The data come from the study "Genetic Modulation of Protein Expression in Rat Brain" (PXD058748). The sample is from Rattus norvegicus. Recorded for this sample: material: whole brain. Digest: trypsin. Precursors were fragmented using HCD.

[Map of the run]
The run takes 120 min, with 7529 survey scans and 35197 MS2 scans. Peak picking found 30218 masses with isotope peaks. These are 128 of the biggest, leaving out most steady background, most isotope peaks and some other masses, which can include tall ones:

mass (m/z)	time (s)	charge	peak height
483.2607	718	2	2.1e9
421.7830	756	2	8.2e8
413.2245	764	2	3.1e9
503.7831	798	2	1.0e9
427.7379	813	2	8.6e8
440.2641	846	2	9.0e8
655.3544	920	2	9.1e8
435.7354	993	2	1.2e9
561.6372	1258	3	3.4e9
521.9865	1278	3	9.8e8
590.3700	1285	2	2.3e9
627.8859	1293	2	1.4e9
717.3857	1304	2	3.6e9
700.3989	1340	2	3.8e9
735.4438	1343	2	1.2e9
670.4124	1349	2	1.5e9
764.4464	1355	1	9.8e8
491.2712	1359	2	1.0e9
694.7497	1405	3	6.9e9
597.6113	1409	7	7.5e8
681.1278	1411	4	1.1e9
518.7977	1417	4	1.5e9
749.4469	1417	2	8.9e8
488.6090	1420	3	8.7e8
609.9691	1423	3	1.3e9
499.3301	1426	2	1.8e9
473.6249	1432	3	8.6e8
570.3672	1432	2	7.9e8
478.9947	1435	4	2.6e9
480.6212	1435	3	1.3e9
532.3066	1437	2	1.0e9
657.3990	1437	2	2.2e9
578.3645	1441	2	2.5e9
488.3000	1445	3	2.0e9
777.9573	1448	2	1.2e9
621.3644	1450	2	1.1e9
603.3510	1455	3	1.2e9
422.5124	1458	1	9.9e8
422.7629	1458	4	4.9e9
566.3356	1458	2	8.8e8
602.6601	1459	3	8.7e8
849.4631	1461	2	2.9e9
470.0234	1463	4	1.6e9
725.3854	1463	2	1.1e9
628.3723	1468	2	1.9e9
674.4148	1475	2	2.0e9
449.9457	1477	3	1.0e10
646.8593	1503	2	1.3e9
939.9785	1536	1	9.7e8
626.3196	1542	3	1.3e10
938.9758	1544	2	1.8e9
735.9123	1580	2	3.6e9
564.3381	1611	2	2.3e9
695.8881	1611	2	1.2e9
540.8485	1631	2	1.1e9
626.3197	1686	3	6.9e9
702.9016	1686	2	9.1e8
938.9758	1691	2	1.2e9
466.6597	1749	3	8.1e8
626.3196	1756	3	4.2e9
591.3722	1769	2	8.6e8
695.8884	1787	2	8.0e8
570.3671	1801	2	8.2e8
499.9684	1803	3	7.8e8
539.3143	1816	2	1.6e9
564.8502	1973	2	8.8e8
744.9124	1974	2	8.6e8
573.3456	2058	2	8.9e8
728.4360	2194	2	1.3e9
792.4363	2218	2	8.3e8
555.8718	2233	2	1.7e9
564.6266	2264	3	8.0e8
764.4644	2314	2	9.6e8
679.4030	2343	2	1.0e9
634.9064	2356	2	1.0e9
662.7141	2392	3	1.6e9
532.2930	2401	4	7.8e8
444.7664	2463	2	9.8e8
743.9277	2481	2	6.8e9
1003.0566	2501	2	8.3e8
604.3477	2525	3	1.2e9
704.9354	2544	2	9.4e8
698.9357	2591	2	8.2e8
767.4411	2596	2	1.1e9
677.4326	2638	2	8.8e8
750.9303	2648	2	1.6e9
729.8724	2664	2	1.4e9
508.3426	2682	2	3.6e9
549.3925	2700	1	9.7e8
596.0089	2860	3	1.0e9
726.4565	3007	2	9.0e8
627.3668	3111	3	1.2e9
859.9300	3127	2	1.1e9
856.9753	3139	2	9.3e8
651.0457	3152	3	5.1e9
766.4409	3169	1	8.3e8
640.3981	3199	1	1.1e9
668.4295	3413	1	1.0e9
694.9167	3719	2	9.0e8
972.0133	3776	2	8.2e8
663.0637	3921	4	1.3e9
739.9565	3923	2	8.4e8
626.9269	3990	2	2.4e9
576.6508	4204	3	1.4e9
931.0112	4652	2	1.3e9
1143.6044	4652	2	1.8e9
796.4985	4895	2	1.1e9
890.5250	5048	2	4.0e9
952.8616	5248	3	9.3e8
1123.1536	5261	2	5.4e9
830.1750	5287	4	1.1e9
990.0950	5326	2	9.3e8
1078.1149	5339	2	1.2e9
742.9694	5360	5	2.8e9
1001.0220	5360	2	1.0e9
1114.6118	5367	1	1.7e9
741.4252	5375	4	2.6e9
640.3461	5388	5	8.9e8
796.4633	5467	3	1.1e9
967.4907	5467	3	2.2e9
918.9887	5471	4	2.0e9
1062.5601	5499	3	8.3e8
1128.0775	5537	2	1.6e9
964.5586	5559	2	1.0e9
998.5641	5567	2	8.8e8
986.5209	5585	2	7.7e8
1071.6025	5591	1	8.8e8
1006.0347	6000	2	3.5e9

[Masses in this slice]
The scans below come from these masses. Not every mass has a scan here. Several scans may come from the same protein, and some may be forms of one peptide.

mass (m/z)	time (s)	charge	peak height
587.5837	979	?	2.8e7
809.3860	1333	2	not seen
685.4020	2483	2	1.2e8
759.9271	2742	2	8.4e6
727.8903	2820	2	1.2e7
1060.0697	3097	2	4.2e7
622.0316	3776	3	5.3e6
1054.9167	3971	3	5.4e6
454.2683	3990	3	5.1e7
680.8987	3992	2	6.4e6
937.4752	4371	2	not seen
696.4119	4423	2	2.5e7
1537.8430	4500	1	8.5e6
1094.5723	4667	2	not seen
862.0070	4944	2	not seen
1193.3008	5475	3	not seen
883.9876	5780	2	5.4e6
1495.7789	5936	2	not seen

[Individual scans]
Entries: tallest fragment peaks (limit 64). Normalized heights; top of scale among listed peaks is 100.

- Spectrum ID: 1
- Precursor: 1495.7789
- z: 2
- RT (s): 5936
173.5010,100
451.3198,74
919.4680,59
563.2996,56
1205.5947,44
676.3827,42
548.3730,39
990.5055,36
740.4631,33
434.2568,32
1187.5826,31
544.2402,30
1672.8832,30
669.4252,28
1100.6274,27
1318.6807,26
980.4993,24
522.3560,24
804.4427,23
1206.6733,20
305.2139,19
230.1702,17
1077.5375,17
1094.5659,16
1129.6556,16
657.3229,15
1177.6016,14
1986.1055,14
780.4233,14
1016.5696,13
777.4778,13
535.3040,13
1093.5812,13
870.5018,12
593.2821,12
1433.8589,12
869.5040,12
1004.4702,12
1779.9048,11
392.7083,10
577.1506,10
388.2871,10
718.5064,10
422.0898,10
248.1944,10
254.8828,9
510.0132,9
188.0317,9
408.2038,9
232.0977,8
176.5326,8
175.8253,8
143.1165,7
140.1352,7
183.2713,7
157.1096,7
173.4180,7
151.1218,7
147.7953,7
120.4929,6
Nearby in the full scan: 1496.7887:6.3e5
Best candidate: (+304.21)-EEIQDASQLPPSFDLFEAFAK(+304.21) (confidence 0.99)
Source protein: Histone-lysine N-methyltransferase SMYD3 (Smyd3, Q4V8B9)
Peak labels:
intact tag 305.2139
b1 434.2568
y1 451.3198
y2 522.3560
a2 535.3040
int PPSFD 544.2402
b2 563.2996
int PPSFDL 657.3229
y3 669.4252
b3 676.3827
y4 740.4631
b4 804.4427
y5 869.5040
y5 13C 870.5018
b5 919.4680
b6 990.5055
y6 1016.5696
b7 1077.5375
y7 1129.6556
a8 1177.6016
b8-H2O 1187.5826
b8 1205.5947
b9 1318.6807
y12 1672.8832

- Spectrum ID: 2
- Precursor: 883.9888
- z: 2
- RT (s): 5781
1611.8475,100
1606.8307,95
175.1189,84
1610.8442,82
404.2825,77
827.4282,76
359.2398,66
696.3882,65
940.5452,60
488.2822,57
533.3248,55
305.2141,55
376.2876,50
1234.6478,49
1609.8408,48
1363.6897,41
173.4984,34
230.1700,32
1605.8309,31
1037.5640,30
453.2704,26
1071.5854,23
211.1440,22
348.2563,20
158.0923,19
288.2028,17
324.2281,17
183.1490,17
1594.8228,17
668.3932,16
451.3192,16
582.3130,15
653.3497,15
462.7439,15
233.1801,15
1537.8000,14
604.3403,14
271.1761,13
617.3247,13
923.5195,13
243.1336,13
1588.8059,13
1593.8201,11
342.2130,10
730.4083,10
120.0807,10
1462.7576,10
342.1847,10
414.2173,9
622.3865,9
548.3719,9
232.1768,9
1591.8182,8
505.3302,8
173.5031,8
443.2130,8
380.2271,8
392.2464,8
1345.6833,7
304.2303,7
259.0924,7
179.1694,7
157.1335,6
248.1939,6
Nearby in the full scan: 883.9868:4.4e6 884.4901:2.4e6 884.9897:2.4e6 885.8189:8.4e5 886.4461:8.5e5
Best candidate: (+304.21)-VEYMPLLEEALR (confidence 0.99)
Source protein: Acyl-CoA synthetase short-chain family member 3, mitochondrial (Acss3, A0A0G2K047)
Peak labels:
y1-NH3 158.0923
y1 175.1189
int PL-CO 183.1490
int PL 211.1440
int LE 243.1336
int EE 259.0924
y2-NH3 271.1761
y2 288.2028
intact tag 305.2141
int PLL 324.2281
int MPL 342.1847
y3-NH3 342.2130
y3 359.2398
a1 376.2876
b1 404.2825
int LEEA 443.2130
int PLLE 453.2704
y4 488.2822
a2 505.3302
b2 533.3248
int PLLEE 582.3130
y5 617.3247
int PLLEEA 653.3497
a3 668.3932
b3 696.3882
y6 730.4083
b4 827.4282
y8-NH3 923.5195
y8 940.5452
b6 1037.5640
y9 1071.5854
y10 1234.6478
y11-H2O 1345.6833
y11 1363.6897

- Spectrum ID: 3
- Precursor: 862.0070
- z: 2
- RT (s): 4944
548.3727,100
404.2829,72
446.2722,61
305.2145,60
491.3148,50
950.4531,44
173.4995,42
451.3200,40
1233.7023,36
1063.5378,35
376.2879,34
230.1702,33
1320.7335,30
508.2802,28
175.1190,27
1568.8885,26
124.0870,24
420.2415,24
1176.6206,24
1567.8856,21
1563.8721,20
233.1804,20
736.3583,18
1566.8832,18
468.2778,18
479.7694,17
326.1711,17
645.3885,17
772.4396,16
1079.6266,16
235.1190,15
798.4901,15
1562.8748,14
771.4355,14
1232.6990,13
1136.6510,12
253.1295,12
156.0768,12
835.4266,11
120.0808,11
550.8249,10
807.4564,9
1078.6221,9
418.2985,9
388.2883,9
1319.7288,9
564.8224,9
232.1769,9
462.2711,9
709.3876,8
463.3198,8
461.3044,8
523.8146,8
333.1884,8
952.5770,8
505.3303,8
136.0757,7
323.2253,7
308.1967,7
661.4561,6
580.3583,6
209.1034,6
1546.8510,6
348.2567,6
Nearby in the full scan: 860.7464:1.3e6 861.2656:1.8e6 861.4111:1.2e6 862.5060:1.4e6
Best candidate: (+304.21)-VSPGPPIPLDIASR (confidence 0.99)
Source protein: Human immunodeficiency virus type I enhancer-binding protein 2 homolog (Hivep2, Q00900)
Peak labels:
y1 175.1190
intact tag 305.2145
int PPI 308.1967
int PLD 326.1711
y3 333.1884
a1 376.2879
b1 404.2829
y4 446.2722
int PGPPI 462.2711
a2 463.3198
b2 491.3148
b4 645.3885
y7 771.4355
b7 952.5770
y10 1078.6221
y12 1232.6990
y13 1319.7288

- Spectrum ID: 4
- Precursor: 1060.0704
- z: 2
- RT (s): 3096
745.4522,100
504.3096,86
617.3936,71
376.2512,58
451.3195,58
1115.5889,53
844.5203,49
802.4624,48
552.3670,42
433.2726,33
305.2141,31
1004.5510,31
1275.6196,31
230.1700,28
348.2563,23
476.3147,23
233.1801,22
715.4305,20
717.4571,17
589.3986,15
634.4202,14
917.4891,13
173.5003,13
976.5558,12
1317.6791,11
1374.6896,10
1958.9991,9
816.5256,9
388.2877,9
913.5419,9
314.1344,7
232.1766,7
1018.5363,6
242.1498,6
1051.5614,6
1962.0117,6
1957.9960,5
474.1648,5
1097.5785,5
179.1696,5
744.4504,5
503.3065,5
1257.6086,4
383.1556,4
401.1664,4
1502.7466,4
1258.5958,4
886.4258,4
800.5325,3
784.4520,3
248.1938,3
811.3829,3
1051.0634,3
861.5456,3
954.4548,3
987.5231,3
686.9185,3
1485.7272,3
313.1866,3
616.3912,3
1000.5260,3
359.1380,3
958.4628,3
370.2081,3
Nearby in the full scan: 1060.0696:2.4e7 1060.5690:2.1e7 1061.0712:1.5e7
Best candidate: (+304.21)-AGALQVC(+57.02)PTDSYTK(+304.21) (confidence 0.99)
Source protein: Talin 2 (Tln2, D3ZA84)
Peak labels:
int LQ 242.1498
intact tag 305.2141
int ALQ 313.1866
int PTD 314.1344
a1 348.2563
int C(+57.02)PT 359.1380
int GALQ 370.2081
b1 376.2512
int PTDS 401.1664
b2 433.2726
y1 451.3195
int C(+57.02)PTD 474.1648
a3 476.3147
b3 504.3096
y2 552.3670
a4 589.3986
b4 617.3936
y3 715.4305
a5 717.4571
b5 745.4522
y4-H2O 784.4520
y4 802.4624
a6 816.5256
b6 844.5203
y5 917.4891
a7 976.5558
b7-NH3 987.5231
y6-H2O 1000.5260
b7 1004.5510
y6 1018.5363
precursor-H2O++ 1051.0634
precursor-NH3++ 1051.5614
y7-H2O 1097.5785
y7 1115.5889
y8-H2O 1257.6086
y8-NH3 1258.5958
y8 1275.6196
b10 1317.6791
y9 1374.6896
y10-NH3 1485.7272
y10 1502.7466

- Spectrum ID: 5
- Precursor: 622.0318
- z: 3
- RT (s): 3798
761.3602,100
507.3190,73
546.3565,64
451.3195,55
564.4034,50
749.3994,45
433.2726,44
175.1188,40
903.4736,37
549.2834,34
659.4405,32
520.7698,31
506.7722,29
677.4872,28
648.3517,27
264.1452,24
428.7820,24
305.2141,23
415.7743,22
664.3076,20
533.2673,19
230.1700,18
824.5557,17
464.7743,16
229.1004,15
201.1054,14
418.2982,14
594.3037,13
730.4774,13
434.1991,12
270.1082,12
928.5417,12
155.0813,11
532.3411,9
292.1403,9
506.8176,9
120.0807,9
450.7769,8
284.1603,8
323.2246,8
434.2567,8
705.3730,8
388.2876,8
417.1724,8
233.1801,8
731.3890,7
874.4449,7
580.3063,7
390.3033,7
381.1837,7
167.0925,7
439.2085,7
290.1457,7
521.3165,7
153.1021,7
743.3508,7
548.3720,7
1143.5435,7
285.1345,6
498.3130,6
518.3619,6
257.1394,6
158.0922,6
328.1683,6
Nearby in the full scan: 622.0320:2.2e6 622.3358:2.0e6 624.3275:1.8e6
Best candidate: (+304.21)-EDVTPGHFILK(+304.21) (confidence 0.99)
Source protein: Protocadherin Fat 2 (Fat2, O88277)
Peak labels:
immonium F 120.0807
int PGH 292.1403
intact tag 305.2141
b1 434.2567
int PGHF 439.2085
y1 451.3195
b7++ 520.7698
b2 549.2834
y2 564.4034
b8++ 594.3037
b3 648.3517
y3 677.4872
b4-H2O 731.3890
b4 749.3994
y4 824.5557
b6 903.4736

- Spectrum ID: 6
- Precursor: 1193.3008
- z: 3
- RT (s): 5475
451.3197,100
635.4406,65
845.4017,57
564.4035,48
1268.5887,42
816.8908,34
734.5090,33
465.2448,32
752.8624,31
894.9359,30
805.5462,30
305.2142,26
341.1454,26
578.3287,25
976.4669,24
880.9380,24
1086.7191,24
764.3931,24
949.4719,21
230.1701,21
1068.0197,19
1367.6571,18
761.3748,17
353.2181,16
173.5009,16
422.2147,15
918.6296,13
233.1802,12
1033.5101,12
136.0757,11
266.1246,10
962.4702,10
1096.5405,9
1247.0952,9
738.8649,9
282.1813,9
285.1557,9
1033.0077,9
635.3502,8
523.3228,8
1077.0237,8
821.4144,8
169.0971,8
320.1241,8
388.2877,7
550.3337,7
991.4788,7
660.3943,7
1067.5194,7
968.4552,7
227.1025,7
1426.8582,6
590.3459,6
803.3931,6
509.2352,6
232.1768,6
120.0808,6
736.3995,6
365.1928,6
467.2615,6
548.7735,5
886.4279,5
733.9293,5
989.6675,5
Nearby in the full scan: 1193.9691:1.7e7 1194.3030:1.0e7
Best candidate: (+304.21)-C(+57.02)IGEGQFGDVHQGVYLSPENPALAVAIK(+304.21) (confidence 0.99)
Source protein: Focal adhesion kinase 1 (Ptk2, O35346)
Peak labels:
immonium F 120.0808
immonium Y 136.0757
int PA 169.0971
int PE 227.1025
int HQ 266.1246
int PAL 282.1813
int QGV 285.1557
intact tag 305.2142
int FGD 320.1241
int PEN 341.1454
int PALA 353.2181
int VHQ 365.1928
int VHQG 422.2147
y1 451.3197
b1 465.2448
int PENPA 509.2352
int PALAVA 523.3228
a2 550.3337
y2 564.4035
b2 578.3287
b3 635.3502
y3 635.4406
y4 734.5090
a4 736.3995
b11++ 752.8624
b4 764.3931
y5 805.5462
b12++ 816.8908
b5 821.4144
b13++ 845.4017
b14-NH3++ 886.4279
b14++ 894.9359
y6 918.6296
b6 949.4719
b15++ 976.4669
y7 989.6675
b16++ 1033.0077
b16++ 13C 1033.5101
b17-H2O++ 1067.5194
b17-NH3++ 1068.0197
y8 1086.7191
b7 1096.5405
b9 1268.5887
b10 1367.6571
y11 1426.8582

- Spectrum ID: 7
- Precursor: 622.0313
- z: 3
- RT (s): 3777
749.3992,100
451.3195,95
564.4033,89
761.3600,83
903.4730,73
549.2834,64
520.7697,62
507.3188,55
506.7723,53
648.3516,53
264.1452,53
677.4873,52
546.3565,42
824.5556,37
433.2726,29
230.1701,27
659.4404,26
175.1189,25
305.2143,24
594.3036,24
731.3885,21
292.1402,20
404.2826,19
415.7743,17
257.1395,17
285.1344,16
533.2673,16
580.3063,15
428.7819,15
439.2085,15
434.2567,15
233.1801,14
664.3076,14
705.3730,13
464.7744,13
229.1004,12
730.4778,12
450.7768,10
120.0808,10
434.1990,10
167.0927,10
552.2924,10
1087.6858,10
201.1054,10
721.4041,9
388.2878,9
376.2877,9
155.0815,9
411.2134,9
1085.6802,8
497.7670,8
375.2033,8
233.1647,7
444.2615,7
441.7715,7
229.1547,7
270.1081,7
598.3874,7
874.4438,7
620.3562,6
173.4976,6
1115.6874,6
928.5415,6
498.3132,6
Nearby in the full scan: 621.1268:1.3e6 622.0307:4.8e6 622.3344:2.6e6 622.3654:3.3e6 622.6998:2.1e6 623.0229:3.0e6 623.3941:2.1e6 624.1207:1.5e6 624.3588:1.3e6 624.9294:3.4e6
Same precursor as scan 5 and at about the same time. Shared peaks include scan 5's b4, b6, b7++, b8++, y1, y2, y3 and y4.
Best candidate: (+304.21)-EDVTPGHFILK(+304.21) (confidence 0.99)
Source protein: Protocadherin Fat 2 (Fat2, O88277)
Peak labels:
immonium F 120.0808
int PG 155.0815
int HF-CO 257.1395
int HF 285.1344
int PGH 292.1402
intact tag 305.2143
b1 434.2567
int PGHF 439.2085
y1 451.3195
b7++ 520.7697
b2 549.2834
int PGHFI 552.2924
y2 564.4033
b8++ 594.3036
a3 620.3562
b3 648.3516
y3 677.4873
a4 721.4041
b4-H2O 731.3885
b4 749.3992
y4 824.5556
b6 903.4730
y7 1115.6874

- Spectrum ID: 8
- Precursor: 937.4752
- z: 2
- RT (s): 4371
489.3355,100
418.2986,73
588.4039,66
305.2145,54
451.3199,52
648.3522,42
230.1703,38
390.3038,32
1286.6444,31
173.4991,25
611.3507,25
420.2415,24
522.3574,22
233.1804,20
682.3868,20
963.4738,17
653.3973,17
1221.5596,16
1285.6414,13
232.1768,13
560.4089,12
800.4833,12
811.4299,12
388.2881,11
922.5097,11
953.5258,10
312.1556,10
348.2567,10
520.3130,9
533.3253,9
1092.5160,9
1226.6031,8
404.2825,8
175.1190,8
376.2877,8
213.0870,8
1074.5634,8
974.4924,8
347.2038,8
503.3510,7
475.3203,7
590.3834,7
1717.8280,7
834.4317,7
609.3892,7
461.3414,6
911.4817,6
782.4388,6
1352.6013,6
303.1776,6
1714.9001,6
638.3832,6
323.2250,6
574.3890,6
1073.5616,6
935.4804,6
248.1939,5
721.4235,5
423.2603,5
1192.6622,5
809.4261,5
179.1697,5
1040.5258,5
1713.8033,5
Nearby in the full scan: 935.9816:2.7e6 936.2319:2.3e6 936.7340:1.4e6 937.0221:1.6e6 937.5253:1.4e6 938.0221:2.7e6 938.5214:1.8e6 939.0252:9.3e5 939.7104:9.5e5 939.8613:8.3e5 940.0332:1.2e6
Best candidate: (+304.21)-DLDWEEEMAK(+304.21) (confidence 0.99)
Source protein: Acyl-CoA synthetase short-chain family member 3, mitochondrial (Acss3, A0A0G2K047)
Peak labels:
intact tag 305.2145
b1 420.2415
y1 451.3199
y2 522.3574
b2 533.3253
b3 648.3522
y3 653.3973
y4 782.4388
b4 834.4317
y5 911.4817
a5 935.4804
b5 963.4738
y6 1040.5258
b6 1092.5160
b7 1221.5596
y7 1226.6031
b8 1352.6013
Probably mixed in: (+304.21)-GLYLSDIPLHDATR (2+, m/z 938.02): y1 175.1190, y3 347.2038, b2 475.3203, b3 638.3832, y7 809.4261, y8 922.5097, b6 953.5258

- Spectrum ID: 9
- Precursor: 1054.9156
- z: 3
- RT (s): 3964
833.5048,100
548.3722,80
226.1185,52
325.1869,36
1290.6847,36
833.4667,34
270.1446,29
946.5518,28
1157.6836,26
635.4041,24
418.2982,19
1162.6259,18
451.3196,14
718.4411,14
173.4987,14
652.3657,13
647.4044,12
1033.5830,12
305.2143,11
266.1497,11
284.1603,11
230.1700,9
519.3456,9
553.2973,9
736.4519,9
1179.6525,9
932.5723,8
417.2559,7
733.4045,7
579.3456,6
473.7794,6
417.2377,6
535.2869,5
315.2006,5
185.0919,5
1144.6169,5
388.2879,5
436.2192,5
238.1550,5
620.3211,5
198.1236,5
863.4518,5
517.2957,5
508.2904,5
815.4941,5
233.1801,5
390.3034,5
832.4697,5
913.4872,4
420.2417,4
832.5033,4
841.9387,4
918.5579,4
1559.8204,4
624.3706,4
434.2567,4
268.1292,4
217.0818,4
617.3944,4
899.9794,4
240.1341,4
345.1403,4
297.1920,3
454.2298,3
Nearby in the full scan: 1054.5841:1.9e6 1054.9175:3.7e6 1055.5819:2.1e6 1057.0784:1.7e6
Best candidate: (+304.21)-LTQADISEQPAM(+15.99)TTVVPQVPTSPK(+304.21) (confidence 0.99)
Source protein: Ras association (RalGDS/AF-6) and pleckstrin homology domains 1 (Raph1, A0A8I6A272)
Peak labels:
int SP 185.0919
int QP-CO 198.1236
int SE 217.0818
int QP 226.1185
intact tag 305.2143
int VPQ 325.1869
int SEQ 345.1403
a1 390.3034
y5++ 417.2559
b1 418.2982
y1 451.3196
b2 519.3456
y2 548.3722
y8++ 579.3456
y3-H2O 617.3944
y3 635.4041
b3 647.4044
b4 718.4411
y4 736.4519
y5-H2O 815.4941
b5 833.4667
y5 833.5048
a6 918.5579
y6 932.5723
b6 946.5518
b7 1033.5830
b8-H2O 1144.6169
y8 1157.6836
b8 1162.6259
b9 1290.6847

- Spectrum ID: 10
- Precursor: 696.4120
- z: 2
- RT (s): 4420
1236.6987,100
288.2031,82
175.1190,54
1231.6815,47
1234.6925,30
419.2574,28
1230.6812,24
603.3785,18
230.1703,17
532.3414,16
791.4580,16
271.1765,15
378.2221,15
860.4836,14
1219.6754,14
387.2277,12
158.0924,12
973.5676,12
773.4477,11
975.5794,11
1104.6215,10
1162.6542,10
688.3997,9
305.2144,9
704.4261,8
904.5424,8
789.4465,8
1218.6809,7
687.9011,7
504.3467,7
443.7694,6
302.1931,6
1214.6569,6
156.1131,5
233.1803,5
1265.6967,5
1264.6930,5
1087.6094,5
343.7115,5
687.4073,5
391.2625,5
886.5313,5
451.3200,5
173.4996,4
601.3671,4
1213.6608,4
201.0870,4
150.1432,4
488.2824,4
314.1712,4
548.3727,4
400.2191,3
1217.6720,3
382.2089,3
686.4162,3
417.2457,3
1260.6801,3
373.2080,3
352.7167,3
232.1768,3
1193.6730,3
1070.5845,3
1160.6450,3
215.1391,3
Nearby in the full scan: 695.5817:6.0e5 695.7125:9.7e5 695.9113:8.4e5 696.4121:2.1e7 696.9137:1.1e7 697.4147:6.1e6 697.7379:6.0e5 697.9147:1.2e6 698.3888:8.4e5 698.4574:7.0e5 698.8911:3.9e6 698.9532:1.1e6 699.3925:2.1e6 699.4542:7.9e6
Best candidate: (+304.21)-NLATSLAELR (confidence 0.99)
Source protein: Talin 2 (Tln2, D3ZA84)
Peak labels:
y1-NH3 158.0924
y1 175.1190
int AE 201.0870
y2-NH3 271.1765
y2 288.2031
intact tag 305.2144
int LAE 314.1712
int LATS 373.2080
a1 391.2625
y3-NH3 400.2191
y3 417.2457
b1 419.2574
y4 488.2824
a2 504.3467
b2 532.3414
y5 601.3671
b3 603.3785
b4-H2O 686.4162
precursor-H2O++ 687.4073
precursor-NH3++ 687.9011
y6 688.3997
b4 704.4261
b5-H2O 773.4477
y7 789.4465
b5 791.4580
y8 860.4836
b6-H2O 886.5313
b6 904.5424
y9 973.5676
b7 975.5794
b8 1104.6215

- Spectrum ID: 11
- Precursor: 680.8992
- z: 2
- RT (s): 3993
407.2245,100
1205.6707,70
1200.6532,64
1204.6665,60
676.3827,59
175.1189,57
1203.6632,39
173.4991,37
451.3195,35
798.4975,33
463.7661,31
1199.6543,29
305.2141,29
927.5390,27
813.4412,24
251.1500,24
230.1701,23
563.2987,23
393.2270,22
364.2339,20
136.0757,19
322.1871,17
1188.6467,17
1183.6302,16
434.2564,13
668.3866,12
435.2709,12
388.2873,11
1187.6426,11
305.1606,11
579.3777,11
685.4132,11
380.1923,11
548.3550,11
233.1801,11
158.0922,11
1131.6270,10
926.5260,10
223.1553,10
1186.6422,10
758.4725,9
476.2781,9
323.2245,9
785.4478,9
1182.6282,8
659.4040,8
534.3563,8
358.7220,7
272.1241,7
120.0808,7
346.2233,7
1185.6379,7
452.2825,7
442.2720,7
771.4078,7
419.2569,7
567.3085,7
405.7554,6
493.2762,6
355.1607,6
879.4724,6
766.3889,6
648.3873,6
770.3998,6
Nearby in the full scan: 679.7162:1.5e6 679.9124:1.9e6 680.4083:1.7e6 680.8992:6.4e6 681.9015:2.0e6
Best candidate: (+304.21)-EELHLIFR (confidence 0.99)
Source protein: Cyclin-dependent kinase 18 (Cdk18, O35832)
Peak labels:
immonium F 120.0808
y1-NH3 158.0922
y1 175.1189
y2-NH3 305.1606
intact tag 305.2141
y2 322.1871
int LHL 364.2339
int ELH 380.1923
b4++ 407.2245
b1 434.2564
y3 435.2709
b5++ 463.7661
int ELHL 493.2762
y4 548.3550
b2 563.2987
a3 648.3873
y5-NH3 668.3866
b3 676.3827
y5 685.4132
a4 785.4478
y6 798.4975
b4 813.4412
b5 926.5260
y7 927.5390

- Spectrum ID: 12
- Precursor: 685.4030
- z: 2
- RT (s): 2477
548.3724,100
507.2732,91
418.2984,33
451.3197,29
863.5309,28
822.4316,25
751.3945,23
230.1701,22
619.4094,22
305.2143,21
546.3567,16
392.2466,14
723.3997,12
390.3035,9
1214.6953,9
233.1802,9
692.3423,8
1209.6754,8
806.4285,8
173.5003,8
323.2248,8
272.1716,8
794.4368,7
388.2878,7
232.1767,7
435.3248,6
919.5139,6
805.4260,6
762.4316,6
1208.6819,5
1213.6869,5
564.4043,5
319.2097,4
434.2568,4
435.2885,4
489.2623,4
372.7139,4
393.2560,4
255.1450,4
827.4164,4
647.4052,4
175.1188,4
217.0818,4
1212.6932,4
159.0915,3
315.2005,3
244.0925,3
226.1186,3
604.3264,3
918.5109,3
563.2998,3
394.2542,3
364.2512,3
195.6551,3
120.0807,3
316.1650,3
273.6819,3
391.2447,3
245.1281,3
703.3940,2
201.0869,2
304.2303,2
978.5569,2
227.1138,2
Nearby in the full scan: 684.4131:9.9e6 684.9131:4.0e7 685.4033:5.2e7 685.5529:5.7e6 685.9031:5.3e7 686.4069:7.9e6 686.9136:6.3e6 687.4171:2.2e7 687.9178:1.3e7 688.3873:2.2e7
Best candidate: (+304.21)-SDPFAPK(+304.21) (confidence 0.99)
Source protein: Thyroid hormone receptor-associated protein 3 (Thrap3, Q5M7V8)
Peak labels:
immonium F 120.0807
int PF 245.1281
intact tag 305.2143
int PFA 316.1650
a1 364.2512
b1 392.2466
y1 451.3197
b2-H2O 489.2623
b2 507.2732
y2 548.3724
b3 604.3264
y3 619.4094
a4 723.3997
b4 751.3945
a5 794.4368
b5 822.4316
y5 863.5309
y6 978.5569

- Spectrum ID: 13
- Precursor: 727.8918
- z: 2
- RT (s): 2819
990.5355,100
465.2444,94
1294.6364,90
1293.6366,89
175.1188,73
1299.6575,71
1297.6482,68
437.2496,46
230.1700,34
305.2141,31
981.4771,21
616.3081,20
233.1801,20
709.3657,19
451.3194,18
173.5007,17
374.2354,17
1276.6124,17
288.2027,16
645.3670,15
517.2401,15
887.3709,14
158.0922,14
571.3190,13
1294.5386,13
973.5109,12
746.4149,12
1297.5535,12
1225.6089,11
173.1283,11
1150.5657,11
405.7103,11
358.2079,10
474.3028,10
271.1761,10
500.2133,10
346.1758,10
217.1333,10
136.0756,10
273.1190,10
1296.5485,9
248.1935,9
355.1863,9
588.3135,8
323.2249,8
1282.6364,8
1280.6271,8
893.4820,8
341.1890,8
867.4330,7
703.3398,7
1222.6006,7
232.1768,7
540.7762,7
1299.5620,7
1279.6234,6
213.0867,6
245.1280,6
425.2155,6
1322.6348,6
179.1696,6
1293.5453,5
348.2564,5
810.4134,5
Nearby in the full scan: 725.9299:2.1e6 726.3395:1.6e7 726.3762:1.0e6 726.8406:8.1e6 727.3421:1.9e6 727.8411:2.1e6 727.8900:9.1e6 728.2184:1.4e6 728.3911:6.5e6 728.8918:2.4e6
Best candidate: (+304.21)-C(+57.02)PFTGNVSIR (confidence 0.99)
Source protein: Small ribosomal subunit protein uS17 (Rps11, P62282)
Peak labels:
y1-NH3 158.0922
y1 175.1188
y2-NH3 271.1761
int TGN 273.1190
y2 288.2027
intact tag 305.2141
int PFT 346.1758
y3-NH3 358.2079
a1 437.2496
b1 465.2444
y4 474.3028
int PFTGN 517.2401
y5-NH3 571.3190
int PFTGNV 616.3081
y6 645.3670
b3 709.3657
y7 746.4149
b4 810.4134
b5 867.4330
y8 893.4820
y9-NH3 973.5109
b6 981.4771
y9 990.5355

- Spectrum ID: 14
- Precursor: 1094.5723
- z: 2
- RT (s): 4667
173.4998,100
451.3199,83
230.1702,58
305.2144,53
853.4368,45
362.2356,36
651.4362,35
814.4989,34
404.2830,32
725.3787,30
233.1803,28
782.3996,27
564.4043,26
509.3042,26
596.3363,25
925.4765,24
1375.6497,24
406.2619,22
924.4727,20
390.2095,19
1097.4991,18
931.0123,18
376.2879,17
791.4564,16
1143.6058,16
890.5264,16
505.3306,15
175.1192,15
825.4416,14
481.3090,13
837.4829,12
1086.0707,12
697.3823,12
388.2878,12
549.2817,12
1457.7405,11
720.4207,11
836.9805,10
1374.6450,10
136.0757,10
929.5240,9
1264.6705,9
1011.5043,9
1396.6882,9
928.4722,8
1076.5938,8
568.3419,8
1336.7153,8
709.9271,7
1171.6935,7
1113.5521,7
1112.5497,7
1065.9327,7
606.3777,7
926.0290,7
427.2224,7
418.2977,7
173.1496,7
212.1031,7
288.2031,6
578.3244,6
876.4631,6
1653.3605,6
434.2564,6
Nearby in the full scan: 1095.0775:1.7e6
Best candidate: (+304.21)-GFSEGAASTFDYSLK(+304.21) (confidence 0.99)
Source protein: Vacuolar protein sorting 13 homolog C (Vps13c, A0A8I5ZMR7)
Peak labels:
immonium Y 136.0757
intact tag 305.2144
b1 362.2356
y1 451.3199
a2 481.3090
b2 509.3042
y2 564.4043
a3 568.3419
b3-H2O 578.3244
b3 596.3363
y3 651.4362
a4 697.3823
b4 725.3787
b5 782.3996
y4 814.4989
a6 825.4416
b6 853.4368
b7 924.4727
y5 929.5240
b8 1011.5043
y6 1076.5938
b9 1112.5497
b9 13C 1113.5521
y8 1264.6705
b11 1374.6450

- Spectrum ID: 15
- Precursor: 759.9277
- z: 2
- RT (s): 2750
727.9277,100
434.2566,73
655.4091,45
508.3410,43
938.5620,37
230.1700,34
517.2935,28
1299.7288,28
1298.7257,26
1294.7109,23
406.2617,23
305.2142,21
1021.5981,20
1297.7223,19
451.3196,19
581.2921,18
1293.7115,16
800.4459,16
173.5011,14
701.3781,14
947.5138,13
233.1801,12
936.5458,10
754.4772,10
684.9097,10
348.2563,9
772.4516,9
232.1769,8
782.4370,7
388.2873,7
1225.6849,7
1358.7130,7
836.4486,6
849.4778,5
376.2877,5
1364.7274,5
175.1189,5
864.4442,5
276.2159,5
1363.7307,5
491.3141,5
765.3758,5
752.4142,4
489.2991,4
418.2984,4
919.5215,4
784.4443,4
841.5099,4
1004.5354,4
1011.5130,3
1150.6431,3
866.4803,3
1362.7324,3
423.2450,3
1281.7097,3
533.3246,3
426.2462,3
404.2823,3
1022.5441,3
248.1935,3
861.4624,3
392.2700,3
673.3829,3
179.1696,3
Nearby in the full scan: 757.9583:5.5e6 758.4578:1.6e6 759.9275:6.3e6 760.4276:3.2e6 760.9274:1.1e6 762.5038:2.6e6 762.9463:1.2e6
Best candidate: (+304.21)-EM(+15.99)PSVFGK(+304.21) (confidence 0.99)
Source protein: EH domain-containing protein 2 (Ehd2, Q4V8H8) (or a close relative)
Peak labels:
intact tag 305.2142
a1 406.2617
b1 434.2566
y1 451.3196
y2-NH3 491.3141
y2 508.3410
b2-CH4SO 517.2935
b2 581.2921
y3 655.4091
b4-CH4SO 701.3781
precursor-CH4SO++ 727.9277
y4 754.4772
b4 765.3758
b5-CH4SO 800.4459
a5 836.4486
y5 841.5099
b5 864.4442
y6 938.5620
b6-CH4SO 947.5138
b7-CH4SO 1004.5354
b6 1011.5130
y7-CH4SO 1021.5981

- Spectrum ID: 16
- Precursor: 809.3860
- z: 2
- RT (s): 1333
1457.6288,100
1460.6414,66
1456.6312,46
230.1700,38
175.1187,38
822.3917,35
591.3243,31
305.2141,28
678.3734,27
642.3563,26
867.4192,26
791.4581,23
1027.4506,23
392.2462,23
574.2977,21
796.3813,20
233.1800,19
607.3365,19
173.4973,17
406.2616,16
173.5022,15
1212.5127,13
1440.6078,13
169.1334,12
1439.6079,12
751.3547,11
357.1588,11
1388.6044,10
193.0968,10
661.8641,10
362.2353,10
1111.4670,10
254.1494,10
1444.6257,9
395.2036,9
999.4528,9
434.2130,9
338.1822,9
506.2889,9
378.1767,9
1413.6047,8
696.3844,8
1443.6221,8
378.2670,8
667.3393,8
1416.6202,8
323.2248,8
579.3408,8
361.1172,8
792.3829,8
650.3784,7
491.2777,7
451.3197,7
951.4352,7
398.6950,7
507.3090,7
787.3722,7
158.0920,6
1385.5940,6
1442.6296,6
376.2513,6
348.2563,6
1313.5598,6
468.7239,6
Best candidate: (+304.21)-TTC(+57.02)EAC(+57.02)PVGYR (confidence 0.99)
Source protein: von Willebrand factor (Vwf, F1M957)
Peak labels:
y1-NH3 158.0920
y1 175.1187
int PVG 254.1494
intact tag 305.2141
y2 338.1822
int C(+57.02)PV 357.1588
int C(+57.02)EA 361.1172
y3-NH3 378.1767
a1 378.2670
y3 395.2036
b1 406.2616
b2 507.3090
y5-NH3 574.2977
y5 591.3243
b3 667.3393
y6 751.3547
b4 796.3813
y7 822.3917
b5 867.4192
y8 951.4352
a6 999.4528
b6 1027.4506
y9 1111.4670
y10 1212.5127

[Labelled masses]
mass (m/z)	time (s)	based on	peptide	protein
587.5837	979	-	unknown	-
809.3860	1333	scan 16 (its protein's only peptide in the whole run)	(+304.21)-TTC(+57.02)EAC(+57.02)PVGYR	Vwf (rests on one peptide)
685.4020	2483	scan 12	(+304.21)-SDPFAPK(+304.21)	Thrap3
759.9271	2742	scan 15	(+304.21)-EM(+15.99)PSVFGK(+304.21)	Ehd2 (or a close relative)
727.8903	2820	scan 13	(+304.21)-C(+57.02)PFTGNVSIR	Rps11
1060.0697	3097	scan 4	(+304.21)-AGALQVC(+57.02)PTDSYTK(+304.21)	Tln2
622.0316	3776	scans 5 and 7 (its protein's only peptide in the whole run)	(+304.21)-EDVTPGHFILK(+304.21)	Fat2 (rests on one peptide)
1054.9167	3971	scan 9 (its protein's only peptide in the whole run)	(+304.21)-LTQADISEQPAM(+15.99)TTVVPQVPTSPK(+304.21)	Raph1 (rests on one peptide)
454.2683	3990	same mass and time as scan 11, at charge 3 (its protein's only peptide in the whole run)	(+304.21)-EELHLIFR	Cdk18 (rests on one peptide)
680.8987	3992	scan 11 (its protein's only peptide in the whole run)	(+304.21)-EELHLIFR	Cdk18 (rests on one peptide)
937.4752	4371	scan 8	(+304.21)-DLDWEEEMAK(+304.21)	Acss3
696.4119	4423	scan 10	(+304.21)-NLATSLAELR	Tln2
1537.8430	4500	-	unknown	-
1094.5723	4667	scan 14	(+304.21)-GFSEGAASTFDYSLK(+304.21)	Vps13c
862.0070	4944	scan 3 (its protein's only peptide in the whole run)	(+304.21)-VSPGPPIPLDIASR	Hivep2 (rests on one peptide)
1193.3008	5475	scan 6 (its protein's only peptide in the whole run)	(+304.21)-C(+57.02)IGEGQFGDVHQGVYLSPENPALAVAIK(+304.21)	Ptk2 (rests on one peptide)
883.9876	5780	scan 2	(+304.21)-VEYMPLLEEALR	Acss3
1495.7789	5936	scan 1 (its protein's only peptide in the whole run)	(+304.21)-EEIQDASQLPPSFDLFEAFAK(+304.21)	Smyd3 (rests on one peptide)

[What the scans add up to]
- Scans 2 and 8: 2 peptides of Acyl-CoA synthetase short-chain family member 3, mitochondrial (Acss3, A0A0G2K047). These scans cover residues 228-239 and 266-275 of its 683 residues.
- Scans 4 and 10: 2 peptides of Talin 2 (Tln2, D3ZA84). These scans cover residues 1030-1039 and 1937-1950 of its 2559 residues.